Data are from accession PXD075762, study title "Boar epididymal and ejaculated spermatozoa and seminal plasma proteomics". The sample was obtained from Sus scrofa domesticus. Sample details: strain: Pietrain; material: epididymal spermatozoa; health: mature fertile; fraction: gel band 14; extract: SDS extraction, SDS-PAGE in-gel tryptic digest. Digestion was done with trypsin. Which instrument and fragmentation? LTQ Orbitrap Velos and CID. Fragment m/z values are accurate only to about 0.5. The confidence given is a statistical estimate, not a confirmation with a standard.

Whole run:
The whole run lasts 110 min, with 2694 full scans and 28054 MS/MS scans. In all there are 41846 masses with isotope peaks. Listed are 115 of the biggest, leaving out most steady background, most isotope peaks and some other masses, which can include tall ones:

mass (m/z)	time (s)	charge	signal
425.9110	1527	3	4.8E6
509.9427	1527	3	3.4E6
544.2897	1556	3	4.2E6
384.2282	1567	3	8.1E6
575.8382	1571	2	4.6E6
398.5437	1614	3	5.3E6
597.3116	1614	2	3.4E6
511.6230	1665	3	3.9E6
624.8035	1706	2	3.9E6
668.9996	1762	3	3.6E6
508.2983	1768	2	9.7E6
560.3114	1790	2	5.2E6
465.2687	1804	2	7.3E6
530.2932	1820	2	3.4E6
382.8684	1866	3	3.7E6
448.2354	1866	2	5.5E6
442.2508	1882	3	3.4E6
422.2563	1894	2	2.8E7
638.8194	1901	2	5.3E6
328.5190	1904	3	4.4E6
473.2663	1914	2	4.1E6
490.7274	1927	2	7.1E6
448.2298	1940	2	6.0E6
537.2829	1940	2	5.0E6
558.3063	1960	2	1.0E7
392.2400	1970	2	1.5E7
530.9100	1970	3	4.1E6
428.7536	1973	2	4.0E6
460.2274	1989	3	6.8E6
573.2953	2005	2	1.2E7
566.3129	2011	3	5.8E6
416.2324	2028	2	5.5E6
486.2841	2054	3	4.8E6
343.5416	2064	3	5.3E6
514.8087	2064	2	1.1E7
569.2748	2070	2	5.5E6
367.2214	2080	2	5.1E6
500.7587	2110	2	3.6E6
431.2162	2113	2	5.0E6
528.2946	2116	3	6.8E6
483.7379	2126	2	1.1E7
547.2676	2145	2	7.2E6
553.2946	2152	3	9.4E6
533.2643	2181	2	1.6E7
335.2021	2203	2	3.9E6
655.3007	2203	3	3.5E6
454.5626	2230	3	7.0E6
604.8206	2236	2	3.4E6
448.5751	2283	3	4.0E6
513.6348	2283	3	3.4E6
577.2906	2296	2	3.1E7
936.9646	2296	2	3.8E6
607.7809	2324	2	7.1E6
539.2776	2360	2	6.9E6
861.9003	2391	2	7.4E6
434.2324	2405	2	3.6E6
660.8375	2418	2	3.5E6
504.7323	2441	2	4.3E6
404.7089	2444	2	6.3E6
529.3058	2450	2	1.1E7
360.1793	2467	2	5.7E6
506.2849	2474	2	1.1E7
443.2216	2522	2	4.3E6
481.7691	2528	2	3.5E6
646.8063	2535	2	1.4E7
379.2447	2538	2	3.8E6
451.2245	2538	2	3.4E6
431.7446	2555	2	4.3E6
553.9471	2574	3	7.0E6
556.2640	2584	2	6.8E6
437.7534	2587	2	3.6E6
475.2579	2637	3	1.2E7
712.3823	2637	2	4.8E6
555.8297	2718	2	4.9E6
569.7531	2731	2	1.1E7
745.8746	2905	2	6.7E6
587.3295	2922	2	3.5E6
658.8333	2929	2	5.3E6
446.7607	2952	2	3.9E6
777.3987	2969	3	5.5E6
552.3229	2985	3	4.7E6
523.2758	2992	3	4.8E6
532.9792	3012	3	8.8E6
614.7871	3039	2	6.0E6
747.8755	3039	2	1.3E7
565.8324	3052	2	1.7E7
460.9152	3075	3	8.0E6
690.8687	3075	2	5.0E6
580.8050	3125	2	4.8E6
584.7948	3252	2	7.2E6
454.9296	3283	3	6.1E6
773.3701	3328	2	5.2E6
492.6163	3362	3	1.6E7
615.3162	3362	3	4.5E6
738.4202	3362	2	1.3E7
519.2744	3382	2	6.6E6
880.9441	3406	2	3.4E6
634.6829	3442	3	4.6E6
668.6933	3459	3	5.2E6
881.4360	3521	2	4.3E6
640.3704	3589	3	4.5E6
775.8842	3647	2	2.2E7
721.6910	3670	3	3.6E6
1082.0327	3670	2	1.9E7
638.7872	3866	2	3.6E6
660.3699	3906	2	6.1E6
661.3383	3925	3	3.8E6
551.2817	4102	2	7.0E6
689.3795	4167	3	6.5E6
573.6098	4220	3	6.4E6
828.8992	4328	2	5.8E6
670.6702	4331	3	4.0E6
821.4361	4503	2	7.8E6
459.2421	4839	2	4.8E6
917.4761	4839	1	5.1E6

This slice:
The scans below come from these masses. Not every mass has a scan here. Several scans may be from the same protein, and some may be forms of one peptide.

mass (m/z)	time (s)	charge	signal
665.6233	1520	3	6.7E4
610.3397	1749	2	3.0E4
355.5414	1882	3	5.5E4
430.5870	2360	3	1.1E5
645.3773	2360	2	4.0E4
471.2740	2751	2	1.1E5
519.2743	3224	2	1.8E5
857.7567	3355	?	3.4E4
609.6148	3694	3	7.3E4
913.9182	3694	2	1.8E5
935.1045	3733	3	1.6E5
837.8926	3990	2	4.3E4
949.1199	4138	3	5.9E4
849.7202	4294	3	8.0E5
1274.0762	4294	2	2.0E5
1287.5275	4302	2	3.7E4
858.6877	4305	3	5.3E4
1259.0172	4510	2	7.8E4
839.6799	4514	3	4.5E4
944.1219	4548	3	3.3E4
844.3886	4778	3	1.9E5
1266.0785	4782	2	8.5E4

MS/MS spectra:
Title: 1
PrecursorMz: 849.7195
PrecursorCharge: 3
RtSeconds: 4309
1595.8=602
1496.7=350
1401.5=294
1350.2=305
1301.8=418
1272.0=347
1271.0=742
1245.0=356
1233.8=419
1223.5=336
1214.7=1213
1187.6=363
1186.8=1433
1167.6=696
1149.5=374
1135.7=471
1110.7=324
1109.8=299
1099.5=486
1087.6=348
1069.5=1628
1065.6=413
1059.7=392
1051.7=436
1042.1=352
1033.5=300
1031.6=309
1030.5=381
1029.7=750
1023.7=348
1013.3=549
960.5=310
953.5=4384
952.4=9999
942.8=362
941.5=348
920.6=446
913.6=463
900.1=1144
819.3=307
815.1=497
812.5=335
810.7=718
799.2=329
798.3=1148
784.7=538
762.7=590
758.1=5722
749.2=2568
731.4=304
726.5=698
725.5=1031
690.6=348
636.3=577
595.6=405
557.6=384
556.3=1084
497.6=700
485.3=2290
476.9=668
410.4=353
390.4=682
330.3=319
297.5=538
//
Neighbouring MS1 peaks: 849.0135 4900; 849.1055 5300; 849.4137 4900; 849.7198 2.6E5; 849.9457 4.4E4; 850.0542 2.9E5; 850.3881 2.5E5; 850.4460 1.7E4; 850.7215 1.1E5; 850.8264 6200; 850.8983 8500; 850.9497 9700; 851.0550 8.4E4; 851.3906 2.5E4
Plausible peptides:
1. VFYPELGNLGC[Carbamidomethyl]M[Oxidation]VVPEC[Carbamidomethyl]NNYR (90%)
Ions assigned:
  410.4 b3
  476.9 y7++
  636.3 b5
  731.4 b6-H2O
  749.2 b6 or b13++
  758.1 y12++
  798.3 b14++
  900.1 y15++
  920.6 b8
  952.4 y7
  953.5 y7 M+1
  1069.5 y18++
  1186.8 b20++
  1496.7 b13
  1595.8 b14

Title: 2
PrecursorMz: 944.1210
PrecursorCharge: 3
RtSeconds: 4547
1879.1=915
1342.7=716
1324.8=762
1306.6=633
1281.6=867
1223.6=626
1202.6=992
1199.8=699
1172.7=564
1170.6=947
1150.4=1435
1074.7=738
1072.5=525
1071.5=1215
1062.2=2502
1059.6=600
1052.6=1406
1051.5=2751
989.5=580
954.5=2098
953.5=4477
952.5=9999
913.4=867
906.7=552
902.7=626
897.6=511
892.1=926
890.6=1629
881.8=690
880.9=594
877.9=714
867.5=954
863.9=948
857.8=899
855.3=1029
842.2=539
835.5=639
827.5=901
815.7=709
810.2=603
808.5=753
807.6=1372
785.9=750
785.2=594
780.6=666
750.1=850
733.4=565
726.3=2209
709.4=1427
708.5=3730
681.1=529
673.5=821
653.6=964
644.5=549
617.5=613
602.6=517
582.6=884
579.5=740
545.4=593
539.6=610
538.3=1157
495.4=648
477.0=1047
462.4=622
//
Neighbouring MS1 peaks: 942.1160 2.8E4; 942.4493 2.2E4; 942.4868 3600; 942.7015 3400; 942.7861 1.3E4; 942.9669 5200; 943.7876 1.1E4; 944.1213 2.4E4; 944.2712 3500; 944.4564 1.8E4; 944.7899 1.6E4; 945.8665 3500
Compared with scan 1, this peptide measures about 283.20 Da heavier. Recurring here: scan 1's y7 and y7++. Shifted by that mass: scan 1's b14 to 1879.1 (b17 here).
Plausible peptides:
1. GLKVFYPELGN[Deamidated]LGC[Carbamidomethyl]MVVPEC[Carbamidomethyl]NNYR (85%)
Ions assigned:
  477.0 y7++
  545.4 b5
  708.5 b6
  709.4 b6 M+1
  726.3 y5
  750.1 y12++
  855.3 y6
  863.9 y14++
  890.6 b16++
  906.7 a8
  952.5 y7
  953.5 y7 M+1
  1051.5 y8
  1052.6 y8 M+1
  1062.2 y18++
  1150.4 y9
  1202.6 b11-NH3
  1281.6 y10
  1879.1 b17

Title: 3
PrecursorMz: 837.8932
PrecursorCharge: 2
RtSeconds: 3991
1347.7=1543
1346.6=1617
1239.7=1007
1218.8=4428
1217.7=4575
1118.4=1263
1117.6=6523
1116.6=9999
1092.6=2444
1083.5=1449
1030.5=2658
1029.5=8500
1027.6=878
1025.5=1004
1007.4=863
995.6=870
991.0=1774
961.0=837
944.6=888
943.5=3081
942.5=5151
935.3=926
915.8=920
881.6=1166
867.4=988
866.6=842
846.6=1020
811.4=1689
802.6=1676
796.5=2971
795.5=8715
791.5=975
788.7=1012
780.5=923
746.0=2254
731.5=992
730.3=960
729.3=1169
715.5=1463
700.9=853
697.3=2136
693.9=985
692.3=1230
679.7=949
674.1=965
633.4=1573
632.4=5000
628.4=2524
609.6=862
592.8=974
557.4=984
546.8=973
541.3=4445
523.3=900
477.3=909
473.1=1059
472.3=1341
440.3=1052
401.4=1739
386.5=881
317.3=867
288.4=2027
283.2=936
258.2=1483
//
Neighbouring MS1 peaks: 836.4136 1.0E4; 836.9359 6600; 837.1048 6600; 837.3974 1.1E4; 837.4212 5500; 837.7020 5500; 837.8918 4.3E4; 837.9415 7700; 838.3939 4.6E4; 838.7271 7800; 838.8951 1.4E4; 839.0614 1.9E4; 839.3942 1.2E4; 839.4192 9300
Plausible peptides:
1. EAGAETSSFYC[Carbamidomethyl]ALLR (99%)
Ions assigned:
  258.2 b3
  401.4 y3
  440.3 b5-H2O
  541.3 b6-H2O
  609.6 y10++
  628.4 b7-H2O
  632.4 y5
  633.4 y5 M+1
  674.1 y11++
  795.5 y6
  796.5 y6 M+1
  942.5 y7
  943.5 y7 M+1
  1025.5 b10-H2O
  1029.5 y8
  1030.5 y8 M+1
  1116.6 y9
  1117.6 y9 M+1
  1217.7 y10
  1218.8 y10 M+1
  1346.6 y11
  1347.7 y11 M+1

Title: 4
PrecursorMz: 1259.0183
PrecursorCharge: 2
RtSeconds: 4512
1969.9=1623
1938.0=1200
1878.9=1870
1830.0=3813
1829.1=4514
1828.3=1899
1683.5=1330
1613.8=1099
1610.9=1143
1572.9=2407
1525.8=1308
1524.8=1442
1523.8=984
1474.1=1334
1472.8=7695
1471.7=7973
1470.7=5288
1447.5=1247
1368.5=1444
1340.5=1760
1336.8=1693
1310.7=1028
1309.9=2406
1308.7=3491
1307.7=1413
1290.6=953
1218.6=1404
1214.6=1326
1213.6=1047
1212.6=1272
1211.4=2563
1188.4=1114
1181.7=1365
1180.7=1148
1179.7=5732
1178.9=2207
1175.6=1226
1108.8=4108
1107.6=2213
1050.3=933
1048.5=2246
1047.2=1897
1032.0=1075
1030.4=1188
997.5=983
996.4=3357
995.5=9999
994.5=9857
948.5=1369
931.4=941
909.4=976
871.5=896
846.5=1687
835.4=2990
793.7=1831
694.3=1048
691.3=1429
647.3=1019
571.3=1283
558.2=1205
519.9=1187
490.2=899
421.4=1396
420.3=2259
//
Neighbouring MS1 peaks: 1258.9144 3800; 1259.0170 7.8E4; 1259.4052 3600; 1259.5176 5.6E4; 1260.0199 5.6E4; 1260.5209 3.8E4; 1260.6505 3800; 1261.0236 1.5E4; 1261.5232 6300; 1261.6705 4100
Plausible peptides:
1. DEEDSDPC[Carbamidomethyl]VYEALSDSDAVLC[Carbamidomethyl]K (90%)
Ions assigned:
  420.3 y3
  558.2 b5-H2O
  691.3 b6
  948.5 b8
  994.5 y9
  1030.4 b9-NH3
  1107.6 y10
  1290.6 y12-NH3
  1307.7 y12
  1470.7 y13
  1523.8 b13

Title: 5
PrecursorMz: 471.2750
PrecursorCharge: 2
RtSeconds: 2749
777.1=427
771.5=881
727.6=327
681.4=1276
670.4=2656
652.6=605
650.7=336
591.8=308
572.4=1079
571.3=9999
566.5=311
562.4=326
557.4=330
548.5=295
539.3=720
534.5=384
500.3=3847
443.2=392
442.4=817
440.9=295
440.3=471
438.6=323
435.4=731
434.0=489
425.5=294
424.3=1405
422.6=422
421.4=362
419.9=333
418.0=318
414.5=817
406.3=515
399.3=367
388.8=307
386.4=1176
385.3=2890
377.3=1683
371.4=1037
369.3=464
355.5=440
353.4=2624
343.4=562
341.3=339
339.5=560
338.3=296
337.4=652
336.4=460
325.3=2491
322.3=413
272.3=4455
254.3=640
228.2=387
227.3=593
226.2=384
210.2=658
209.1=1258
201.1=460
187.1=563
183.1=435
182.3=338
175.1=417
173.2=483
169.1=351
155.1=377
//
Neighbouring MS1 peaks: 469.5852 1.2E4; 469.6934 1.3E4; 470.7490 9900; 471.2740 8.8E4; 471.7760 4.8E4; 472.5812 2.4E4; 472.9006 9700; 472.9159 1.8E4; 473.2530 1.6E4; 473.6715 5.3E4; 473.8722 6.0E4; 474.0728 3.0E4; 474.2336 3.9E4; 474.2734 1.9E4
Plausible peptides:
1. GLTVADIPR (99%)
Ions assigned:
  175.1 y1
  272.3 y2 or b3
  353.4 b4-H2O
  371.4 b4
  377.3 y7-H2O++
  385.3 y3
  424.3 b5-H2O
  425.5 b5-H2O M+1
  442.4 b5
  500.3 y4
  539.3 b6-H2O
  557.4 b6
  571.3 y5
  572.4 y5 M+1
  670.4 y6 or b7
  771.5 y7

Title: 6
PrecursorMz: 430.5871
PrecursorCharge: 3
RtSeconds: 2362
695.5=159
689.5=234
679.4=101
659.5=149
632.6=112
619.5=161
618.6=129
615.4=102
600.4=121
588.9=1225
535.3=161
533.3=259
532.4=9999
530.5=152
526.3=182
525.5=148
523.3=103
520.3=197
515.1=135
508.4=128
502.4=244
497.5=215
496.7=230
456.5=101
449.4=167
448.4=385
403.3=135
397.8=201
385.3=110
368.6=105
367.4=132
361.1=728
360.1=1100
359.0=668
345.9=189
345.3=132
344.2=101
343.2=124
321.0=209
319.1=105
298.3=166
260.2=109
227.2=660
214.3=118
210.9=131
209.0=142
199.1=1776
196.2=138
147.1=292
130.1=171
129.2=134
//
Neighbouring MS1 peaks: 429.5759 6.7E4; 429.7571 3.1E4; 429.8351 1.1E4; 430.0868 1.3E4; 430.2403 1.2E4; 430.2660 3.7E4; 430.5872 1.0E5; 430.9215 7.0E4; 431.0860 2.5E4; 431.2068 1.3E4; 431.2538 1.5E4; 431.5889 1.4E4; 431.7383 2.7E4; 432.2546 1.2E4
Plausible peptides:
1. IIAEGFEAAKIK (99%)
Ions assigned:
  147.1 y1
  199.1 a2
  227.2 b2
  496.7 y9++
  532.4 y10++
  588.9 y11++

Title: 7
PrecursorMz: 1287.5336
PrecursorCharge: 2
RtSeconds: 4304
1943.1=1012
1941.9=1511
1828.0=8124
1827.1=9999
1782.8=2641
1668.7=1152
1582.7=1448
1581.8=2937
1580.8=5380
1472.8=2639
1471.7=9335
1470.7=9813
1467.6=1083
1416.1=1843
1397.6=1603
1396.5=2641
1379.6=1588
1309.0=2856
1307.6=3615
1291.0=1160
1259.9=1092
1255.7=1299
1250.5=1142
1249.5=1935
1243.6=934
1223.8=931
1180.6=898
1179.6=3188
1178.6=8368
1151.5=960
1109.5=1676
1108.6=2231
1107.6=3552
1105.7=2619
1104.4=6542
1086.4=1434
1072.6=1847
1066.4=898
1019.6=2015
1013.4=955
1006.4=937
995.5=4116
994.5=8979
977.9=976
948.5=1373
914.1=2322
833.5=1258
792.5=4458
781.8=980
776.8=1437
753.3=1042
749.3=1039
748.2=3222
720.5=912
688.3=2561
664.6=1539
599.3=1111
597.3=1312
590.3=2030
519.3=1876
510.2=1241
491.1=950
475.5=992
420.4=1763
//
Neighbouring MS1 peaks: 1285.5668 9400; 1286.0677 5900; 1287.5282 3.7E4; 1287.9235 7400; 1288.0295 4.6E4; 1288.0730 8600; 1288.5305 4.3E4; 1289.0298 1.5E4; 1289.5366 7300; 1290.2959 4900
Compared with scan 4, the neutral mass is about 57.03 Da heavier. The peaks in common include that scan's y3, y9, y10, y12 and y13. Moved by the same mass: scan 4's b6 to 748.2 (b7 here), b13 to 1580.8 (b14 here).
Plausible peptides:
1. GDEEDSDPC[Carbamidomethyl]VYEALSDSDAVLC[Carbamidomethyl]K (99%)
Ions assigned:
  420.4 y3
  519.3 y4
  590.3 y5
  688.3 y6-NH3
  748.2 b7
  749.3 b7 M+1
  792.5 y7
  914.1 y16++
  994.5 y9
  995.5 y9 M+1
  1072.6 y19++
  1086.4 b10-H2O
  1104.4 b10
  1107.6 y10
  1108.6 y10 M+1
  1178.6 y11
  1179.6 y11 M+1
  1249.5 b11-H2O
  1250.5 b11-H2O M+1
  1307.6 y12
  1396.5 b12
  1397.6 b12 M+1
  1467.6 b13
  1470.7 y13
  1471.7 y13 M+1
  1580.8 b14
  1581.8 b14 M+1
  1782.8 b16
  1827.1 y16
  1828.0 y16 M+1
  1941.9 y17
  1943.1 y17 M+1

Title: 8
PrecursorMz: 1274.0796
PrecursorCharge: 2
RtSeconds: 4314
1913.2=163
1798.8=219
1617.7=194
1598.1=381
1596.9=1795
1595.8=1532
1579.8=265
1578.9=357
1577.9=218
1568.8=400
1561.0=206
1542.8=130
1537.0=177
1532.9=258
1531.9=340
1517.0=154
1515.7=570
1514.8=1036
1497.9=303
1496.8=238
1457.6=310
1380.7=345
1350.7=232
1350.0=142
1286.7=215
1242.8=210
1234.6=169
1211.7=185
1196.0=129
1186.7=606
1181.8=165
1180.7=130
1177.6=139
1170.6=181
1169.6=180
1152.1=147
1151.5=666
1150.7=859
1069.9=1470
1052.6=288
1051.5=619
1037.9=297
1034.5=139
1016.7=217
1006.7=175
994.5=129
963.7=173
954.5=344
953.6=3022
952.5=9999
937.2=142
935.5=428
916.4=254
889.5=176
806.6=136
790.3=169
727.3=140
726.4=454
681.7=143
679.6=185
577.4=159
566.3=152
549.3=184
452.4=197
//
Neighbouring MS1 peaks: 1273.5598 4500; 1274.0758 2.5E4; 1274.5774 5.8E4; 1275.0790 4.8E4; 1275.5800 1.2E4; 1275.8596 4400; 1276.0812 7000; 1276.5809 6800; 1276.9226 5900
Same neutral mass as scan 1, in a different charge state and at about the same time. Recurring here: that scan's b13, b14, y7 and y18++.
Plausible peptides:
1. VFYPELGNLGC[Carbamidomethyl]M[Oxidation]VVPEC[Carbamidomethyl]NNYR (99%)
Ions assigned:
  726.4 y5
  727.3 y5 M+1
  935.5 y7-NH3
  952.5 y7
  953.6 y7 M+1
  1016.7 b9-NH3
  1051.5 y8
  1052.6 y8 M+1
  1069.9 y18++
  1150.7 y9
  1151.5 y9 M+1
  1380.7 b12-NH3
  1457.6 y11
  1496.8 b13
  1497.9 y12-NH3
  1514.8 y12
  1515.7 y12 M+1
  1577.9 b14-H2O
  1578.9 b14-NH3
  1579.8 b14-NH3 M+1
  1595.8 b14
  1596.9 b14 M+1
  1798.8 y15

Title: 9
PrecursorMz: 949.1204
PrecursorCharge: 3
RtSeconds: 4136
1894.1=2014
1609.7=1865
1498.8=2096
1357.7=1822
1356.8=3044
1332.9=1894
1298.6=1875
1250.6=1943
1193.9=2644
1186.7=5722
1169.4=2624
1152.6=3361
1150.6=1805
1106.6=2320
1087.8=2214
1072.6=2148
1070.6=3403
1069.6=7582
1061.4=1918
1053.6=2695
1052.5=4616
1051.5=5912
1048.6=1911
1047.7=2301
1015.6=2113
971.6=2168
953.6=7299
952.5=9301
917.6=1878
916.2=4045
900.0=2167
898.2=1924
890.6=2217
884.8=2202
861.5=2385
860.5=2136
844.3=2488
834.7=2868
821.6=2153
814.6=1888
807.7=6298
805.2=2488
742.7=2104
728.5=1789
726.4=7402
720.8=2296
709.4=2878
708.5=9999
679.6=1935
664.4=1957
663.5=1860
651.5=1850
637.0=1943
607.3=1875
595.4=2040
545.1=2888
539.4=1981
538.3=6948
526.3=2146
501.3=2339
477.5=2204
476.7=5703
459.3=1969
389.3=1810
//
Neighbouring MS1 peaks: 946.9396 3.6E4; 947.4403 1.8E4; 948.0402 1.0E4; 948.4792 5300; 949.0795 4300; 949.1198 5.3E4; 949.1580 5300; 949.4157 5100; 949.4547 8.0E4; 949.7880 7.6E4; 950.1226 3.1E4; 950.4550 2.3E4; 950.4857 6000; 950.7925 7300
Compared with scan 8, the neutral mass is about 298.19 Da heavier. Recurring here: scan 8's y5, y7, y8, y9 and y18++. Moved by the same mass: that scan's b14 to 1894.1 (b17 here).
Plausible peptides:
1. GLKVFYPELGNLGC[Carbamidomethyl]M[Oxidation]VVPEC[Carbamidomethyl]NNYR (90%)
Ions assigned:
  476.7 y7++
  526.3 y8++
  708.5 b6
  709.4 b6 M+1
  726.4 y5
  814.6 y13++
  898.2 b16++
  900.0 y15++
  917.6 b8-NH3
  952.5 y7
  1047.7 b9
  1048.6 b9 M+1
  1051.5 y8
  1052.5 y8 M+1
  1069.6 y18++
  1150.6 y9
  1894.1 b17

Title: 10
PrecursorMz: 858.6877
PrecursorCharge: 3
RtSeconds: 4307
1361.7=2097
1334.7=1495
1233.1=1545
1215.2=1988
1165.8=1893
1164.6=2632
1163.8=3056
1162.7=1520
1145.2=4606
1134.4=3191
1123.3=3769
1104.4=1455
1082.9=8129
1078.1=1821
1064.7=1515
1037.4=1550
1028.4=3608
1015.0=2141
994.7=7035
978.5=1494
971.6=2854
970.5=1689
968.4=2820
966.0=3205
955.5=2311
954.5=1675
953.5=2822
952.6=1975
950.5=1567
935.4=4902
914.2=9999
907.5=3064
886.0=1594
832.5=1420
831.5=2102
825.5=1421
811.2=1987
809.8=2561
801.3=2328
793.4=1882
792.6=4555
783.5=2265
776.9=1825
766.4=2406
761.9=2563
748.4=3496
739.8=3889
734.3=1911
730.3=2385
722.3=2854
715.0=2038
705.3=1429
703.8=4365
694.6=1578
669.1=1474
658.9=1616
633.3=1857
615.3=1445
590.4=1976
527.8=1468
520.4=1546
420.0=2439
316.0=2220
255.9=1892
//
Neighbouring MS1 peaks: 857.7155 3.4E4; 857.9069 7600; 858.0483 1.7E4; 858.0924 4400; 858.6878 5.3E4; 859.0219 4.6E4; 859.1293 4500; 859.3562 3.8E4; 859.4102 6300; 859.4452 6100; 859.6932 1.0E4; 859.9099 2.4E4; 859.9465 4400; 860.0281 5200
The same neutral mass as scan 7, in a different charge state and at about the same time. Recurring here: that scan's b7, b10, y7, y9 and y16++.
Plausible peptides:
1. GDEEDSDPC[Carbamidomethyl]VYEALSDSDAVLC[Carbamidomethyl]K (90%)
Ions assigned:
  615.3 b6-H2O
  633.3 b6
  705.3 y6
  730.3 b7-H2O
  734.3 b13++
  748.4 b7
  792.6 y7
  825.5 b15-H2O++
  907.5 y8
  914.2 y16++
  935.4 b17++
  971.6 y17++
  994.7 y9
  1015.0 y18++
  1028.4 b19++
  1078.1 b20++
  1104.4 b10
  1134.4 b21++

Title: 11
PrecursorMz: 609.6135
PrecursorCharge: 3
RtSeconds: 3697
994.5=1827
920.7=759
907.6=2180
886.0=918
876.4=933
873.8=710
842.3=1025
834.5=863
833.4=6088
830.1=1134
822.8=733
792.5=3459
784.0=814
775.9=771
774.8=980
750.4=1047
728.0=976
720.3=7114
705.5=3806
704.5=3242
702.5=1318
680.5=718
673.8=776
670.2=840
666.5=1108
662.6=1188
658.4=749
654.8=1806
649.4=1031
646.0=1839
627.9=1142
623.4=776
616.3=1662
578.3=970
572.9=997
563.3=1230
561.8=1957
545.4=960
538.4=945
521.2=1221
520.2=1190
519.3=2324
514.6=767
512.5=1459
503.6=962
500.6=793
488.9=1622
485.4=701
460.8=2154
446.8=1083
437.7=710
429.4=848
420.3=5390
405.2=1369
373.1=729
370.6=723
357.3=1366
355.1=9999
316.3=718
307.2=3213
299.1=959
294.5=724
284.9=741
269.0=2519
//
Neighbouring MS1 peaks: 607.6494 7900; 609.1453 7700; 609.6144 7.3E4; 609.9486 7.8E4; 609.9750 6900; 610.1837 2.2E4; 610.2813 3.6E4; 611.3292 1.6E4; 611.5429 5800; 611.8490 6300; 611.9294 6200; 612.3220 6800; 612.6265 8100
Against scan 4, the neutral mass is about 690.20 Da lighter. Shared peaks include that scan's y3 and y9. Moved by the same mass: that scan's b13 to 833.4 (b7 here).
Plausible peptides:
1. PC[Carbamidomethyl]VYEALSDSDAVLC[Carbamidomethyl]K (99%)
Ions assigned:
  307.2 y2
  357.3 b3
  420.3 y3
  460.8 b8++
  519.3 y4
  561.8 b10++
  649.4 b5
  654.8 b12++ or y12++
  704.5 b13++
  705.5 y6
  720.3 b6
  792.5 y7
  833.4 b7
  834.5 b7 M+1
  907.6 y8
  994.5 y9

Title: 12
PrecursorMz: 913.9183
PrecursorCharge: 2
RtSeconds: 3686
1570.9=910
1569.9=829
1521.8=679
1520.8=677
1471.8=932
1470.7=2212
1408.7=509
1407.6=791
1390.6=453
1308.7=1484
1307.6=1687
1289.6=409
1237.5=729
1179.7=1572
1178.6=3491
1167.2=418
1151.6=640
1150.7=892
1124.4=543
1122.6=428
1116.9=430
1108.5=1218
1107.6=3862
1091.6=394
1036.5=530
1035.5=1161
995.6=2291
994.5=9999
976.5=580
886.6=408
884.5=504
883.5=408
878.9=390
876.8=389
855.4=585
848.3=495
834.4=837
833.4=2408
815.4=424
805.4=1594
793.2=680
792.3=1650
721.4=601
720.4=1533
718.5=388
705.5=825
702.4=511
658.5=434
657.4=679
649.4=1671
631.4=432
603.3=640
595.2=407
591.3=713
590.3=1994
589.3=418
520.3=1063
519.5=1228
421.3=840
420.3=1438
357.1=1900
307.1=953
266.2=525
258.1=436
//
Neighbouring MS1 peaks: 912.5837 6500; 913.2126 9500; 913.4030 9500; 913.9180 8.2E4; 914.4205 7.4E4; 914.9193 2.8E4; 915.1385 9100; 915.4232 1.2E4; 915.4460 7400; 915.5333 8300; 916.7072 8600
Same neutral mass as scan 11, at another charge and at about the same time. Recurring here: that scan's b6, b7, y2, y3, y4, y6, y7 and y9.
Plausible peptides:
1. PC[Carbamidomethyl]VYEALSDSDAVLC[Carbamidomethyl]K (99%)
Ions assigned:
  258.1 b2
  307.1 y2
  357.1 b3
  420.3 y3
  519.5 y4
  590.3 y5
  591.3 y5 M+1
  631.4 b5-H2O
  649.4 b5
  702.4 b6-H2O
  705.5 y6
  720.4 b6
  721.4 b6 M+1
  792.3 y7
  793.2 y7 M+1
  805.4 a7
  815.4 b7-H2O
  833.4 b7
  834.4 b7 M+1
  976.5 y9-H2O
  994.5 y9
  995.6 y9 M+1
  1035.5 b9
  1036.5 b9 M+1
  1107.6 y10
  1108.5 y10 M+1
  1122.6 b10
  1178.6 y11
  1179.7 y11 M+1
  1237.5 b11
  1289.6 y12-H2O
  1307.6 y12
  1407.6 b13
  1408.7 b13 M+1
  1470.7 y13
  1471.8 y13 M+1
  1520.8 b14
  1521.8 b14 M+1
  1569.9 y14
  1570.9 y14 M+1

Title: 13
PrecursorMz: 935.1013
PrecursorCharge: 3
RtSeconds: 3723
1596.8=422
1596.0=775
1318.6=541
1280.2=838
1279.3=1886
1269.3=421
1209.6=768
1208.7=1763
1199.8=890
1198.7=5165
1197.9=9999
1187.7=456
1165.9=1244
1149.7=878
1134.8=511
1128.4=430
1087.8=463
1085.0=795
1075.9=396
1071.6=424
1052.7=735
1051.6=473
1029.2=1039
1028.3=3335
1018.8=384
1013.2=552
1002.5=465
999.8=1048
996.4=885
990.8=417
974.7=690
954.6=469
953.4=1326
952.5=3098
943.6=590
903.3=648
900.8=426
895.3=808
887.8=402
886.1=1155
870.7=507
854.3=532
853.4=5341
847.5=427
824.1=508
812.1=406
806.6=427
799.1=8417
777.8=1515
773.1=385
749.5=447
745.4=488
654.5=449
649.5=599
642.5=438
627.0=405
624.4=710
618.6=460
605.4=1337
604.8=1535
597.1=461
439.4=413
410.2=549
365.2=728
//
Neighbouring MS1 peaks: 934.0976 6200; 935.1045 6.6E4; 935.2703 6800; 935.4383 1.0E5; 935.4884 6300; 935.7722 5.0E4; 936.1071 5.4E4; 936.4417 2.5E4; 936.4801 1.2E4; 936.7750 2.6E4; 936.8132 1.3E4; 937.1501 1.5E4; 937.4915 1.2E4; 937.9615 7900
Compared with scan 1, this peptide measures about 256.15 Da heavier. Recurring here: that scan's b3. Moved by the same mass, divided by the ion's charge: that scan's y7 to 1208.7 (y9 here), y7++ to 604.8 (y9++ here), y12++ to 886.1 (y14++ here), y15++ to 1028.3 (y17++ here), y18++ to 1197.9 (y20++ here).
Plausible peptides:
1. VFYPELGNLGC[Carbamidomethyl]M[Oxidation]VVPEC[Carbamidomethyl]NNYRQK (85%)
Ions assigned:
  410.2 b3
  604.8 y9++
  654.5 y10++
  749.5 b6
  777.8 y12++
  853.4 y21+++
  886.1 y14++
  999.8 y16++
  1028.3 y17++
  1197.9 y20++
  1208.7 y9
  1209.6 y9 M+1
  1279.3 y21++

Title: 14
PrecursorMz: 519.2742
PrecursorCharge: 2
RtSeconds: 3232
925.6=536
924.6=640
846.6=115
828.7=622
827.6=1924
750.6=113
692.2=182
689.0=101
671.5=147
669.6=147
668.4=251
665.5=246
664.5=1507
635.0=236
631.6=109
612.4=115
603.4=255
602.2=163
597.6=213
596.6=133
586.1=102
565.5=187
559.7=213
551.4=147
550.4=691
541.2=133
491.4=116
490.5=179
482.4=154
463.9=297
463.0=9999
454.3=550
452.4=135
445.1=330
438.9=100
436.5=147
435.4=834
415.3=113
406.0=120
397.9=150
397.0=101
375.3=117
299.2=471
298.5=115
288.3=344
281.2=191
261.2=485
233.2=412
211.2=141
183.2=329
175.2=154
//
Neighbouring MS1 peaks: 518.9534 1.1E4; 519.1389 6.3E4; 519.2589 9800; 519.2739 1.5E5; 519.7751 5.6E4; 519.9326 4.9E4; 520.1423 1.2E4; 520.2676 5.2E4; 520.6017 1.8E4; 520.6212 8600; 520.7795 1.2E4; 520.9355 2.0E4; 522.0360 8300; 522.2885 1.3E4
Plausible peptides:
1. IPYNDFLR (99%)
Ions assigned:
  183.2 a2
  288.3 y2
  435.4 y3
  436.5 y3 M+1
  463.0 y7++
  550.4 y4
  551.4 y4 M+1
  603.4 b5
  664.5 y5
  665.5 y5 M+1
  827.6 y6
  828.7 y6 M+1
  924.6 y7

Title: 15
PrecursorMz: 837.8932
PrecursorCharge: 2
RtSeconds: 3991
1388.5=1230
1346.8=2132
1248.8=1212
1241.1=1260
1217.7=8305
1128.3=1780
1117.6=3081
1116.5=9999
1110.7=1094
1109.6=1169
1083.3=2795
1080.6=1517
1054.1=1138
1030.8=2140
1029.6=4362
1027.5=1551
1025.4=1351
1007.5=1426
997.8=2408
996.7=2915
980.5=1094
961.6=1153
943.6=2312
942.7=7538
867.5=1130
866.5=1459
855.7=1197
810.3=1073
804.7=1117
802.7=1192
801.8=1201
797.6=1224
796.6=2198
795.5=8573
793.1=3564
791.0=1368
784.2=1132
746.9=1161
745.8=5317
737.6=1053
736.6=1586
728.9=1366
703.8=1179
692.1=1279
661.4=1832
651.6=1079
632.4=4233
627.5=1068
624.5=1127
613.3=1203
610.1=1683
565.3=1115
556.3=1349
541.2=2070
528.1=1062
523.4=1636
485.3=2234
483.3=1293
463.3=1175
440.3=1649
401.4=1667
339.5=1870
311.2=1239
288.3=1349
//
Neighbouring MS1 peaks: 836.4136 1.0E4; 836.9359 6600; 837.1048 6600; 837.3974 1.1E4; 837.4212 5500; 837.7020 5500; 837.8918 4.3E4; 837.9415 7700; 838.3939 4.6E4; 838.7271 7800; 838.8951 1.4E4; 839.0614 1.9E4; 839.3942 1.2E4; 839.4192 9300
The same precursor as scan 3 and at about the same time. The peaks in common include that scan's y3, y5, y6, y7, y8, y9, y10 and y11.
Plausible peptides:
1. EAGAETSSFYC[Carbamidomethyl]ALLR (99%)
Ions assigned:
  288.3 y2
  311.2 b4-H2O
  401.4 y3
  440.3 b5-H2O
  541.2 b6-H2O
  632.4 y5
  795.5 y6
  796.6 y6 M+1
  942.7 y7
  943.6 y7 M+1
  1025.4 b10-H2O
  1029.6 y8
  1030.8 y8 M+1
  1116.5 y9
  1117.6 y9 M+1
  1217.7 y10
  1346.8 y11

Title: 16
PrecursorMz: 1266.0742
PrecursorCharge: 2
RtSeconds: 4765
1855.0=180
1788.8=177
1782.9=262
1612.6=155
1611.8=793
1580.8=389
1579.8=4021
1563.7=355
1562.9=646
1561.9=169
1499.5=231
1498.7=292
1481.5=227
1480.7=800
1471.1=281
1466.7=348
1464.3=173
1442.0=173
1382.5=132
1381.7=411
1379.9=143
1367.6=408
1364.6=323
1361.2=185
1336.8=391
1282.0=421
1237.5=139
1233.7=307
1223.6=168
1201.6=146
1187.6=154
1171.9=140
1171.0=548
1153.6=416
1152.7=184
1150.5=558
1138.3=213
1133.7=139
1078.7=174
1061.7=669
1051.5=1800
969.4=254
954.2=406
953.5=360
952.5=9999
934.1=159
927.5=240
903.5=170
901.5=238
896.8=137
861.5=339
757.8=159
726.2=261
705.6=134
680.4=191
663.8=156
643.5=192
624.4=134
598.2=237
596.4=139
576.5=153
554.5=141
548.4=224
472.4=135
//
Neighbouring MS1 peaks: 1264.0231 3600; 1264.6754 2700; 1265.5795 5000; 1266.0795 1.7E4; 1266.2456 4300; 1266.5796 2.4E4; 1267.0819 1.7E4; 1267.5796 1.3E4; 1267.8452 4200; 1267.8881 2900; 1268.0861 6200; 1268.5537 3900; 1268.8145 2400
Against scan 1, the neutral mass is about 16.00 Da lighter. Shared peaks include scan 1's y7. Moved by the same mass, divided by the ion's charge: scan 1's b13 to 1480.7, b14 to 1579.8, y18++ to 1061.7.
Plausible peptides:
1. VFYPELGNLGC[Carbamidomethyl]MVVPEC[Carbamidomethyl]NNYR (99%)
Ions assigned:
  548.4 y4-H2O
  903.5 b8-NH3
  952.5 y7
  953.5 y7 M+1
  1051.5 y8
  1061.7 y18++
  1150.5 y9
  1233.7 b11-NH3
  1364.6 b12-NH3
  1381.7 b12
  1480.7 b13
  1498.7 y12
  1562.9 b14-NH3
  1563.7 b14-NH3 M+1
  1579.8 b14
  1580.8 b14 M+1
  1611.8 y13
  1612.6 y13 M+1
  1782.9 y15

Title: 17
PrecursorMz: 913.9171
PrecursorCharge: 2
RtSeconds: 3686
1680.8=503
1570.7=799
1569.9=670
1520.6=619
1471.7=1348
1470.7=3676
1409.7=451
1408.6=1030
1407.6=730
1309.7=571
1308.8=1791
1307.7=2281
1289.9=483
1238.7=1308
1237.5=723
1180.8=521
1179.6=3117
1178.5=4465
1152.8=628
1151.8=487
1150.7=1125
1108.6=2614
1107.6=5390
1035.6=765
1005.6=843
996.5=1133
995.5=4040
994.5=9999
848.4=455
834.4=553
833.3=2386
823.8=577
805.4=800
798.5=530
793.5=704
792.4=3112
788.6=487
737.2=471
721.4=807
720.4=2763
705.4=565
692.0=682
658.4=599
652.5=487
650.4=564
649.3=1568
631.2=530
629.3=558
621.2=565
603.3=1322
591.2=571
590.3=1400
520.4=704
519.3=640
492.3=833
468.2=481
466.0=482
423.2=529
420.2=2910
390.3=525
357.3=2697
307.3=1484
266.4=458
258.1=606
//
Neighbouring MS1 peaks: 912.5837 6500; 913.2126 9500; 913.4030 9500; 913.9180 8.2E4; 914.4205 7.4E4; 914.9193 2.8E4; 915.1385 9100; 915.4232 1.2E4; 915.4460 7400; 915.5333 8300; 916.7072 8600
The same neutral mass as scan 11, at another charge and at about the same time. Shared peaks include scan 11's b6, b7, y2, y3, y4, y6, y7 and y9.
Plausible peptides:
1. PC[Carbamidomethyl]VYEALSDSDAVLC[Carbamidomethyl]K (99%)
Ions assigned:
  258.1 b2
  307.3 y2
  357.3 b3
  420.2 y3
  492.3 a4
  519.3 y4
  520.4 b4
  590.3 y5
  591.2 y5 M+1
  621.2 a5
  631.2 b5-H2O
  649.3 b5
  650.4 b5 M+1
  705.4 y6
  720.4 b6
  721.4 b6 M+1
  792.4 y7
  793.5 y7 M+1
  805.4 a7
  833.3 b7
  834.4 b7 M+1
  994.5 y9
  995.5 y9 M+1
  1035.6 b9
  1107.6 y10
  1108.6 y10 M+1
  1178.5 y11
  1179.6 y11 M+1
  1237.5 b11
  1307.7 y12
  1308.8 y12 M+1
  1407.6 b13
  1470.7 y13
  1471.7 y13 M+1
  1520.6 b14
  1569.9 y14
  1570.7 y14 M+1
  1680.8 b15

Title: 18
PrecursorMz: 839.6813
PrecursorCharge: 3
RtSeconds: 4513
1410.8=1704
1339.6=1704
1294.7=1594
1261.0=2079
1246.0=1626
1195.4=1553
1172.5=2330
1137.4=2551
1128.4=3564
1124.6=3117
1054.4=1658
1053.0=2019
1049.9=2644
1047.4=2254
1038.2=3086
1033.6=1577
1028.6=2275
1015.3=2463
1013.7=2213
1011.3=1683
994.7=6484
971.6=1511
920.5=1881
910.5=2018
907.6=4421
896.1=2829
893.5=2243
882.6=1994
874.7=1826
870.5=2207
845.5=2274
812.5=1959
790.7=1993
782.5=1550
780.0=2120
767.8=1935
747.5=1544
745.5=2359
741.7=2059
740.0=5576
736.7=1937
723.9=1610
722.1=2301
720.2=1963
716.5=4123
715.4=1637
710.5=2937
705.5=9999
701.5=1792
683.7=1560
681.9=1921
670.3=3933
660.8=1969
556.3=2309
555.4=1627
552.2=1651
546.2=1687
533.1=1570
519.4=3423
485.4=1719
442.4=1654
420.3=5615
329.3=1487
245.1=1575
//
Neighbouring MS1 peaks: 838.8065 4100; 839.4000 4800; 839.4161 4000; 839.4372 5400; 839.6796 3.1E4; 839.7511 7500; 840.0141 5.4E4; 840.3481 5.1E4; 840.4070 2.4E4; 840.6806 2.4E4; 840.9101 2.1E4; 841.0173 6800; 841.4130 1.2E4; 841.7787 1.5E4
Relative to scan 10, the neutral mass is about 57.02 Da lighter. The peaks in common include scan 10's y6, y8, y9, y17++ and y18++. Shifted by that mass, divided by the ion's charge: that scan's b10 to 1047.4 (b9 here), b20++ to 1049.9 (b19++ here).
Plausible peptides:
1. DEEDSDPC[Carbamidomethyl]VYEALSDSDAVLC[Carbamidomethyl]K (99%)
Ions assigned:
  245.1 b2
  420.3 y3
  519.4 y4
  670.3 b11++
  705.5 y6
  907.6 y8
  971.6 y17++
  994.7 y9
  1015.3 y18++
  1047.4 b9
  1049.9 b19++
  1137.4 y20++
  1339.6 b11
  1410.8 b12

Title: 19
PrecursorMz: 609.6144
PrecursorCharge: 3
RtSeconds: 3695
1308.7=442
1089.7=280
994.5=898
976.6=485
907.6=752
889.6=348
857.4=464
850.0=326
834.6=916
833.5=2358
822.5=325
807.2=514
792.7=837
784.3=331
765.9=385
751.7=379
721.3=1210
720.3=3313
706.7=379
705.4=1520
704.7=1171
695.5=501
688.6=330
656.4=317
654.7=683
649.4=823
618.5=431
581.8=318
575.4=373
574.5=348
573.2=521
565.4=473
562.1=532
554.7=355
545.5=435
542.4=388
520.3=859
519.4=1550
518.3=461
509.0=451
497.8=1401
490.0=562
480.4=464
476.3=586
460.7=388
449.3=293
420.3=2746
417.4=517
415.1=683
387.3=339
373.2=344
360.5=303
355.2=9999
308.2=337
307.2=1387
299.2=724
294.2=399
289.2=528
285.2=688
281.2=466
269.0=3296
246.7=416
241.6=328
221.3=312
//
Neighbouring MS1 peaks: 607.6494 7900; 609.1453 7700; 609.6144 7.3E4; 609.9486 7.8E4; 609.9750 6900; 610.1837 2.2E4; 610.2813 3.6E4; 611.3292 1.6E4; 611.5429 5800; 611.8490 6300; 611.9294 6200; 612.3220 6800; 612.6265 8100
The same neutral mass as scan 12, in a different charge state and at about the same time. Recurring here: that scan's b5, b6, b7, y2, y3, y4, y6 and y9.
Plausible peptides:
1. PC[Carbamidomethyl]VYEALSDSDAVLC[Carbamidomethyl]K (99%)
Ions assigned:
  289.2 y2-H2O
  307.2 y2
  420.3 y3
  497.8 y9++
  518.3 b9++
  519.4 y4
  649.4 b5
  704.7 b13++
  705.4 y6
  720.3 b6
  721.3 b6 M+1
  833.5 b7
  834.6 b7 M+1
  907.6 y8
  994.5 y9
  1308.7 b12

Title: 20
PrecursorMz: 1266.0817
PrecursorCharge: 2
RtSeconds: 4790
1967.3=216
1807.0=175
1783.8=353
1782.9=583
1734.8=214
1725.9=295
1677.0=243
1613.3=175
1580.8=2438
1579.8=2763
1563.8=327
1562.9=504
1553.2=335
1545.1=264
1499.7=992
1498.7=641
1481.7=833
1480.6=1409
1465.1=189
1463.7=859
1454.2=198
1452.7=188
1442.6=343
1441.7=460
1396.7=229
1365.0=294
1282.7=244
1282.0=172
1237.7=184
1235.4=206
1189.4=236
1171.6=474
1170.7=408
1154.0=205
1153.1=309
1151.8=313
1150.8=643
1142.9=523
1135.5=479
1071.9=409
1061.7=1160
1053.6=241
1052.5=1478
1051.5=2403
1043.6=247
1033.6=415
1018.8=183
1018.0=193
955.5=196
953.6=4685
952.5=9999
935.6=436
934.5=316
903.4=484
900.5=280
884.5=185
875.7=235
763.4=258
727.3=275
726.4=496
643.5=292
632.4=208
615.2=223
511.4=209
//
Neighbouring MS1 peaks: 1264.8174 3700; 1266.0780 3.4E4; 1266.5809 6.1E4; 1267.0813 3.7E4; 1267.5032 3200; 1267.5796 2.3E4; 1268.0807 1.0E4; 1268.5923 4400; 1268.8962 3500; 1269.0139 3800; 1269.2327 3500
Same precursor as scan 16 and at about the same time. The peaks in common include scan 16's b14, y7, y8, y9, y12, y15 and y18++.
Plausible peptides:
1. VFYPELGNLGC[Carbamidomethyl]MVVPEC[Carbamidomethyl]NNYR (99%)
Ions assigned:
  726.4 y5
  727.3 y5 M+1
  903.4 b8-NH3
  934.5 y7-H2O
  935.6 y7-NH3
  952.5 y7
  953.6 y7 M+1
  1051.5 y8
  1052.5 y8 M+1
  1061.7 y18++
  1150.8 y9
  1151.8 y9 M+1
  1441.7 y11
  1442.6 y11 M+1
  1463.7 b13-NH3
  1480.6 b13 or y12-H2O
  1498.7 y12
  1562.9 b14-NH3
  1563.8 b14-NH3 M+1
  1579.8 b14
  1580.8 b14 M+1
  1677.0 b15
  1725.9 y14
  1782.9 y15
  1783.8 y15 M+1

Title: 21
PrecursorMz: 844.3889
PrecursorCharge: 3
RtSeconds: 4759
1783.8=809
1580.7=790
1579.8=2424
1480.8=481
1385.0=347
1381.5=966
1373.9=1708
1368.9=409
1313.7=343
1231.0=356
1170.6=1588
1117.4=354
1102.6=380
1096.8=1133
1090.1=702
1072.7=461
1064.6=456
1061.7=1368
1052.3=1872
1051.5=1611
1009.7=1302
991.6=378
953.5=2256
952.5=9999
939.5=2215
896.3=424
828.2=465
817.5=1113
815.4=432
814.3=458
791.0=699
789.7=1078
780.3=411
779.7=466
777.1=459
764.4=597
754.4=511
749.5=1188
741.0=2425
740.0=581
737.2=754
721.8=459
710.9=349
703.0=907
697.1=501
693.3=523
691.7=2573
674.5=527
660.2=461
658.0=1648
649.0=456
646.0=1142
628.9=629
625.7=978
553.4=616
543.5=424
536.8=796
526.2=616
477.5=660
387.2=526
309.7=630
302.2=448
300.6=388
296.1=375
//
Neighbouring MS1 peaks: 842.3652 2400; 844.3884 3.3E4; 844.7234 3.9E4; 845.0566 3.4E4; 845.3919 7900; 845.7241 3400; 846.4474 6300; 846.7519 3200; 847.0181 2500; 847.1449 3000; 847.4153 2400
The same neutral mass as scan 20, at another charge. The peaks in common include scan 20's b14, y7, y8 and y18++.
Plausible peptides:
1. VFYPELGNLGC[Carbamidomethyl]MVVPEC[Carbamidomethyl]NNYR (90%)
Ions assigned:
  536.8 b10-H2O++
  625.7 b11++
  691.7 b12++
  741.0 b13++ or y12-H2O++
  749.5 b6
  939.5 y16-H2O++
  952.5 y7
  953.5 y7 M+1
  1051.5 y8
  1061.7 y18++
  1072.7 b10-H2O
  1381.5 b12
  1480.8 b13
  1579.8 b14
  1580.7 b14 M+1

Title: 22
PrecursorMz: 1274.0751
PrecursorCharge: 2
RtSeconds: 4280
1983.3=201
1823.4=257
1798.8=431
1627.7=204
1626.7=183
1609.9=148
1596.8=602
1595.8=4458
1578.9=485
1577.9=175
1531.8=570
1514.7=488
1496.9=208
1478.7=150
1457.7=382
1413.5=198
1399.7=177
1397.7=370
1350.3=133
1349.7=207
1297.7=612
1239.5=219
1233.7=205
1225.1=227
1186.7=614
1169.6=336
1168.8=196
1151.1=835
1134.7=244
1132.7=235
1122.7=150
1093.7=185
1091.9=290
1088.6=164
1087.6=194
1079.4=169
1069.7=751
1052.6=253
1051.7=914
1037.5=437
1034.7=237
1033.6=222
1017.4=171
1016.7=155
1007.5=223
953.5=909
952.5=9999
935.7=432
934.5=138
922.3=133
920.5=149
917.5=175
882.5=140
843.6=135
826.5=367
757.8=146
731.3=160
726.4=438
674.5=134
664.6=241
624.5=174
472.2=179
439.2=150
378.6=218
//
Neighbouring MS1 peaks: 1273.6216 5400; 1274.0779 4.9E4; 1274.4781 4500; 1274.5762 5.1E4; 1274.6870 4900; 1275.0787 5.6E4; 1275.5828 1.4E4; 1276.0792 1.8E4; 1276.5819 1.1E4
The same neutral mass as scan 1, at another charge and at about the same time. The peaks in common include scan 1's b8, b13, b14, y7 and y18++.
Plausible peptides:
1. VFYPELGNLGC[Carbamidomethyl]M[Oxidation]VVPEC[Carbamidomethyl]NNYR (99%)
Ions assigned:
  726.4 y5
  920.5 b8
  952.5 y7
  953.5 y7 M+1
  1033.6 b9
  1051.7 y8
  1052.6 y8 M+1
  1069.7 y18++
  1132.7 y9-H2O
  1151.1 y19++
  1233.7 b11-NH3
  1297.7 y10
  1397.7 b12
  1457.7 y11
  1496.9 b13
  1514.7 y12
  1578.9 b14-NH3
  1595.8 b14
  1596.8 b14 M+1
  1627.7 y13
  1798.8 y15

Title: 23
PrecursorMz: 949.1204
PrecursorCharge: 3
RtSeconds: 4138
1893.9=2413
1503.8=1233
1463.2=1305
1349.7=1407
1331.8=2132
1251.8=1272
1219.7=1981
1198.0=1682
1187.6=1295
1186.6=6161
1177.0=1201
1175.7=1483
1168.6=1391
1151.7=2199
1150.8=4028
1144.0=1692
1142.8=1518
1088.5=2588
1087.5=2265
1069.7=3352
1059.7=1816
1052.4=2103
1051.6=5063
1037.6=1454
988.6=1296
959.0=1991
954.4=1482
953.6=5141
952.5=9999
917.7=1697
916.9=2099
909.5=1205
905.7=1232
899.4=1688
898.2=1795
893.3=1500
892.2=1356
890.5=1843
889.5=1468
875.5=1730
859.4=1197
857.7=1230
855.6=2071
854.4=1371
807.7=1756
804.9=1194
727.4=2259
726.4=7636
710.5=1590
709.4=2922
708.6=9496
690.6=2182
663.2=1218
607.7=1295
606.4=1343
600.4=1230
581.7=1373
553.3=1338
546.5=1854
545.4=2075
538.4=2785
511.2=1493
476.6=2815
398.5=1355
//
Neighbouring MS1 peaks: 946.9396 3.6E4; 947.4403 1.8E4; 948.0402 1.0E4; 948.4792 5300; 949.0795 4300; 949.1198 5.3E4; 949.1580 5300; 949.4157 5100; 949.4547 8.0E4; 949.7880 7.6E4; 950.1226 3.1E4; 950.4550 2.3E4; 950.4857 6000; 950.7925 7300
The same precursor as scan 9 and at about the same time. Shared peaks include that scan's b6, b16++, y5, y7, y8 and y18++.
Plausible peptides:
1. GLKVFYPELGNLGC[Carbamidomethyl]M[Oxidation]VVPEC[Carbamidomethyl]NNYR (99%)
Ions assigned:
  398.5 b4
  545.4 b5
  708.6 b6
  709.4 b6 M+1
  726.4 y5
  727.4 y5 M+1
  898.2 b16++
  952.5 y7
  953.6 y7 M+1
  1051.6 y8
  1052.4 y8 M+1
  1069.7 y18++
  1150.8 y9 or y19++
  1198.0 b21++
  1331.8 b12
  1893.9 y16-H2O or b17

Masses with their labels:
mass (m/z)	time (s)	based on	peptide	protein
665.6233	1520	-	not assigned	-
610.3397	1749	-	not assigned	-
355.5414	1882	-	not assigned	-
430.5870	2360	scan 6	IIAEGFEAAKIK	a variant or close relative of CCT6A
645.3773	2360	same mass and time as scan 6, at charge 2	IIAEGFEAAKIK	a variant or close relative of CCT6A
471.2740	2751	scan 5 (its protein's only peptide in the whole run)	GLTVADIPR	AGPAT2 (rests on one peptide)
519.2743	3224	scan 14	IPYNDFLR	EF-hand calcium-binding domain-containing protein 6 (A0A8D1ZJ49)
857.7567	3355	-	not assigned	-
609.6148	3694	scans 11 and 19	PC[Carbamidomethyl]VYEALSDSDAVLC[Carbamidomethyl]K	PEBP4
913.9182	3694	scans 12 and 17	PC[Carbamidomethyl]VYEALSDSDAVLC[Carbamidomethyl]K	PEBP4
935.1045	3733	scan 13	VFYPELGNLGC[Carbamidomethyl]M[Oxidation]VVPEC[Carbamidomethyl]NNYRQK	PEBP4
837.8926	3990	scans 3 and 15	EAGAETSSFYC[Carbamidomethyl]ALLR	EF-hand calcium-binding domain-containing protein 6 (A0A8D1ZJ49)
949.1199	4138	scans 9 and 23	GLKVFYPELGNLGC[Carbamidomethyl]M[Oxidation]VVPEC[Carbamidomethyl]NNYR	PEBP4
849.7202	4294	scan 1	VFYPELGNLGC[Carbamidomethyl]M[Oxidation]VVPEC[Carbamidomethyl]NNYR	PEBP4
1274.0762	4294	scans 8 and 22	VFYPELGNLGC[Carbamidomethyl]M[Oxidation]VVPEC[Carbamidomethyl]NNYR	PEBP4
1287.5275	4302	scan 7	GDEEDSDPC[Carbamidomethyl]VYEALSDSDAVLC[Carbamidomethyl]K	PEBP4
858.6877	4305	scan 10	GDEEDSDPC[Carbamidomethyl]VYEALSDSDAVLC[Carbamidomethyl]K	PEBP4
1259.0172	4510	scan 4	DEEDSDPC[Carbamidomethyl]VYEALSDSDAVLC[Carbamidomethyl]K	PEBP4
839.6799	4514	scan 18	DEEDSDPC[Carbamidomethyl]VYEALSDSDAVLC[Carbamidomethyl]K	PEBP4
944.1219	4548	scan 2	GLKVFYPELGN[Deamidated]LGC[Carbamidomethyl]MVVPEC[Carbamidomethyl]NNYR	PEBP4
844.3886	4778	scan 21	VFYPELGNLGC[Carbamidomethyl]MVVPEC[Carbamidomethyl]NNYR	PEBP4
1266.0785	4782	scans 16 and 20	VFYPELGNLGC[Carbamidomethyl]MVVPEC[Carbamidomethyl]NNYR	PEBP4

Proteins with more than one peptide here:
- Scans 1, 2, 4, 7, 8, 9, 10, 11, 12, 13, 16, 17, 18, 19, 20, 21, 22 and 23: 6 peptides of Phosphatidylethanolamine binding protein 4 (PEBP4, A0A4X1VEI0). These scans cover residues 110-158 of its 310 residues.
- Scans 3, 14 and 15: 2 peptides of EF-hand calcium-binding domain-containing protein 6 (A0A8D1ZJ49). These scans cover residues 1255-1269 and 1332-1339 of its 1343 residues.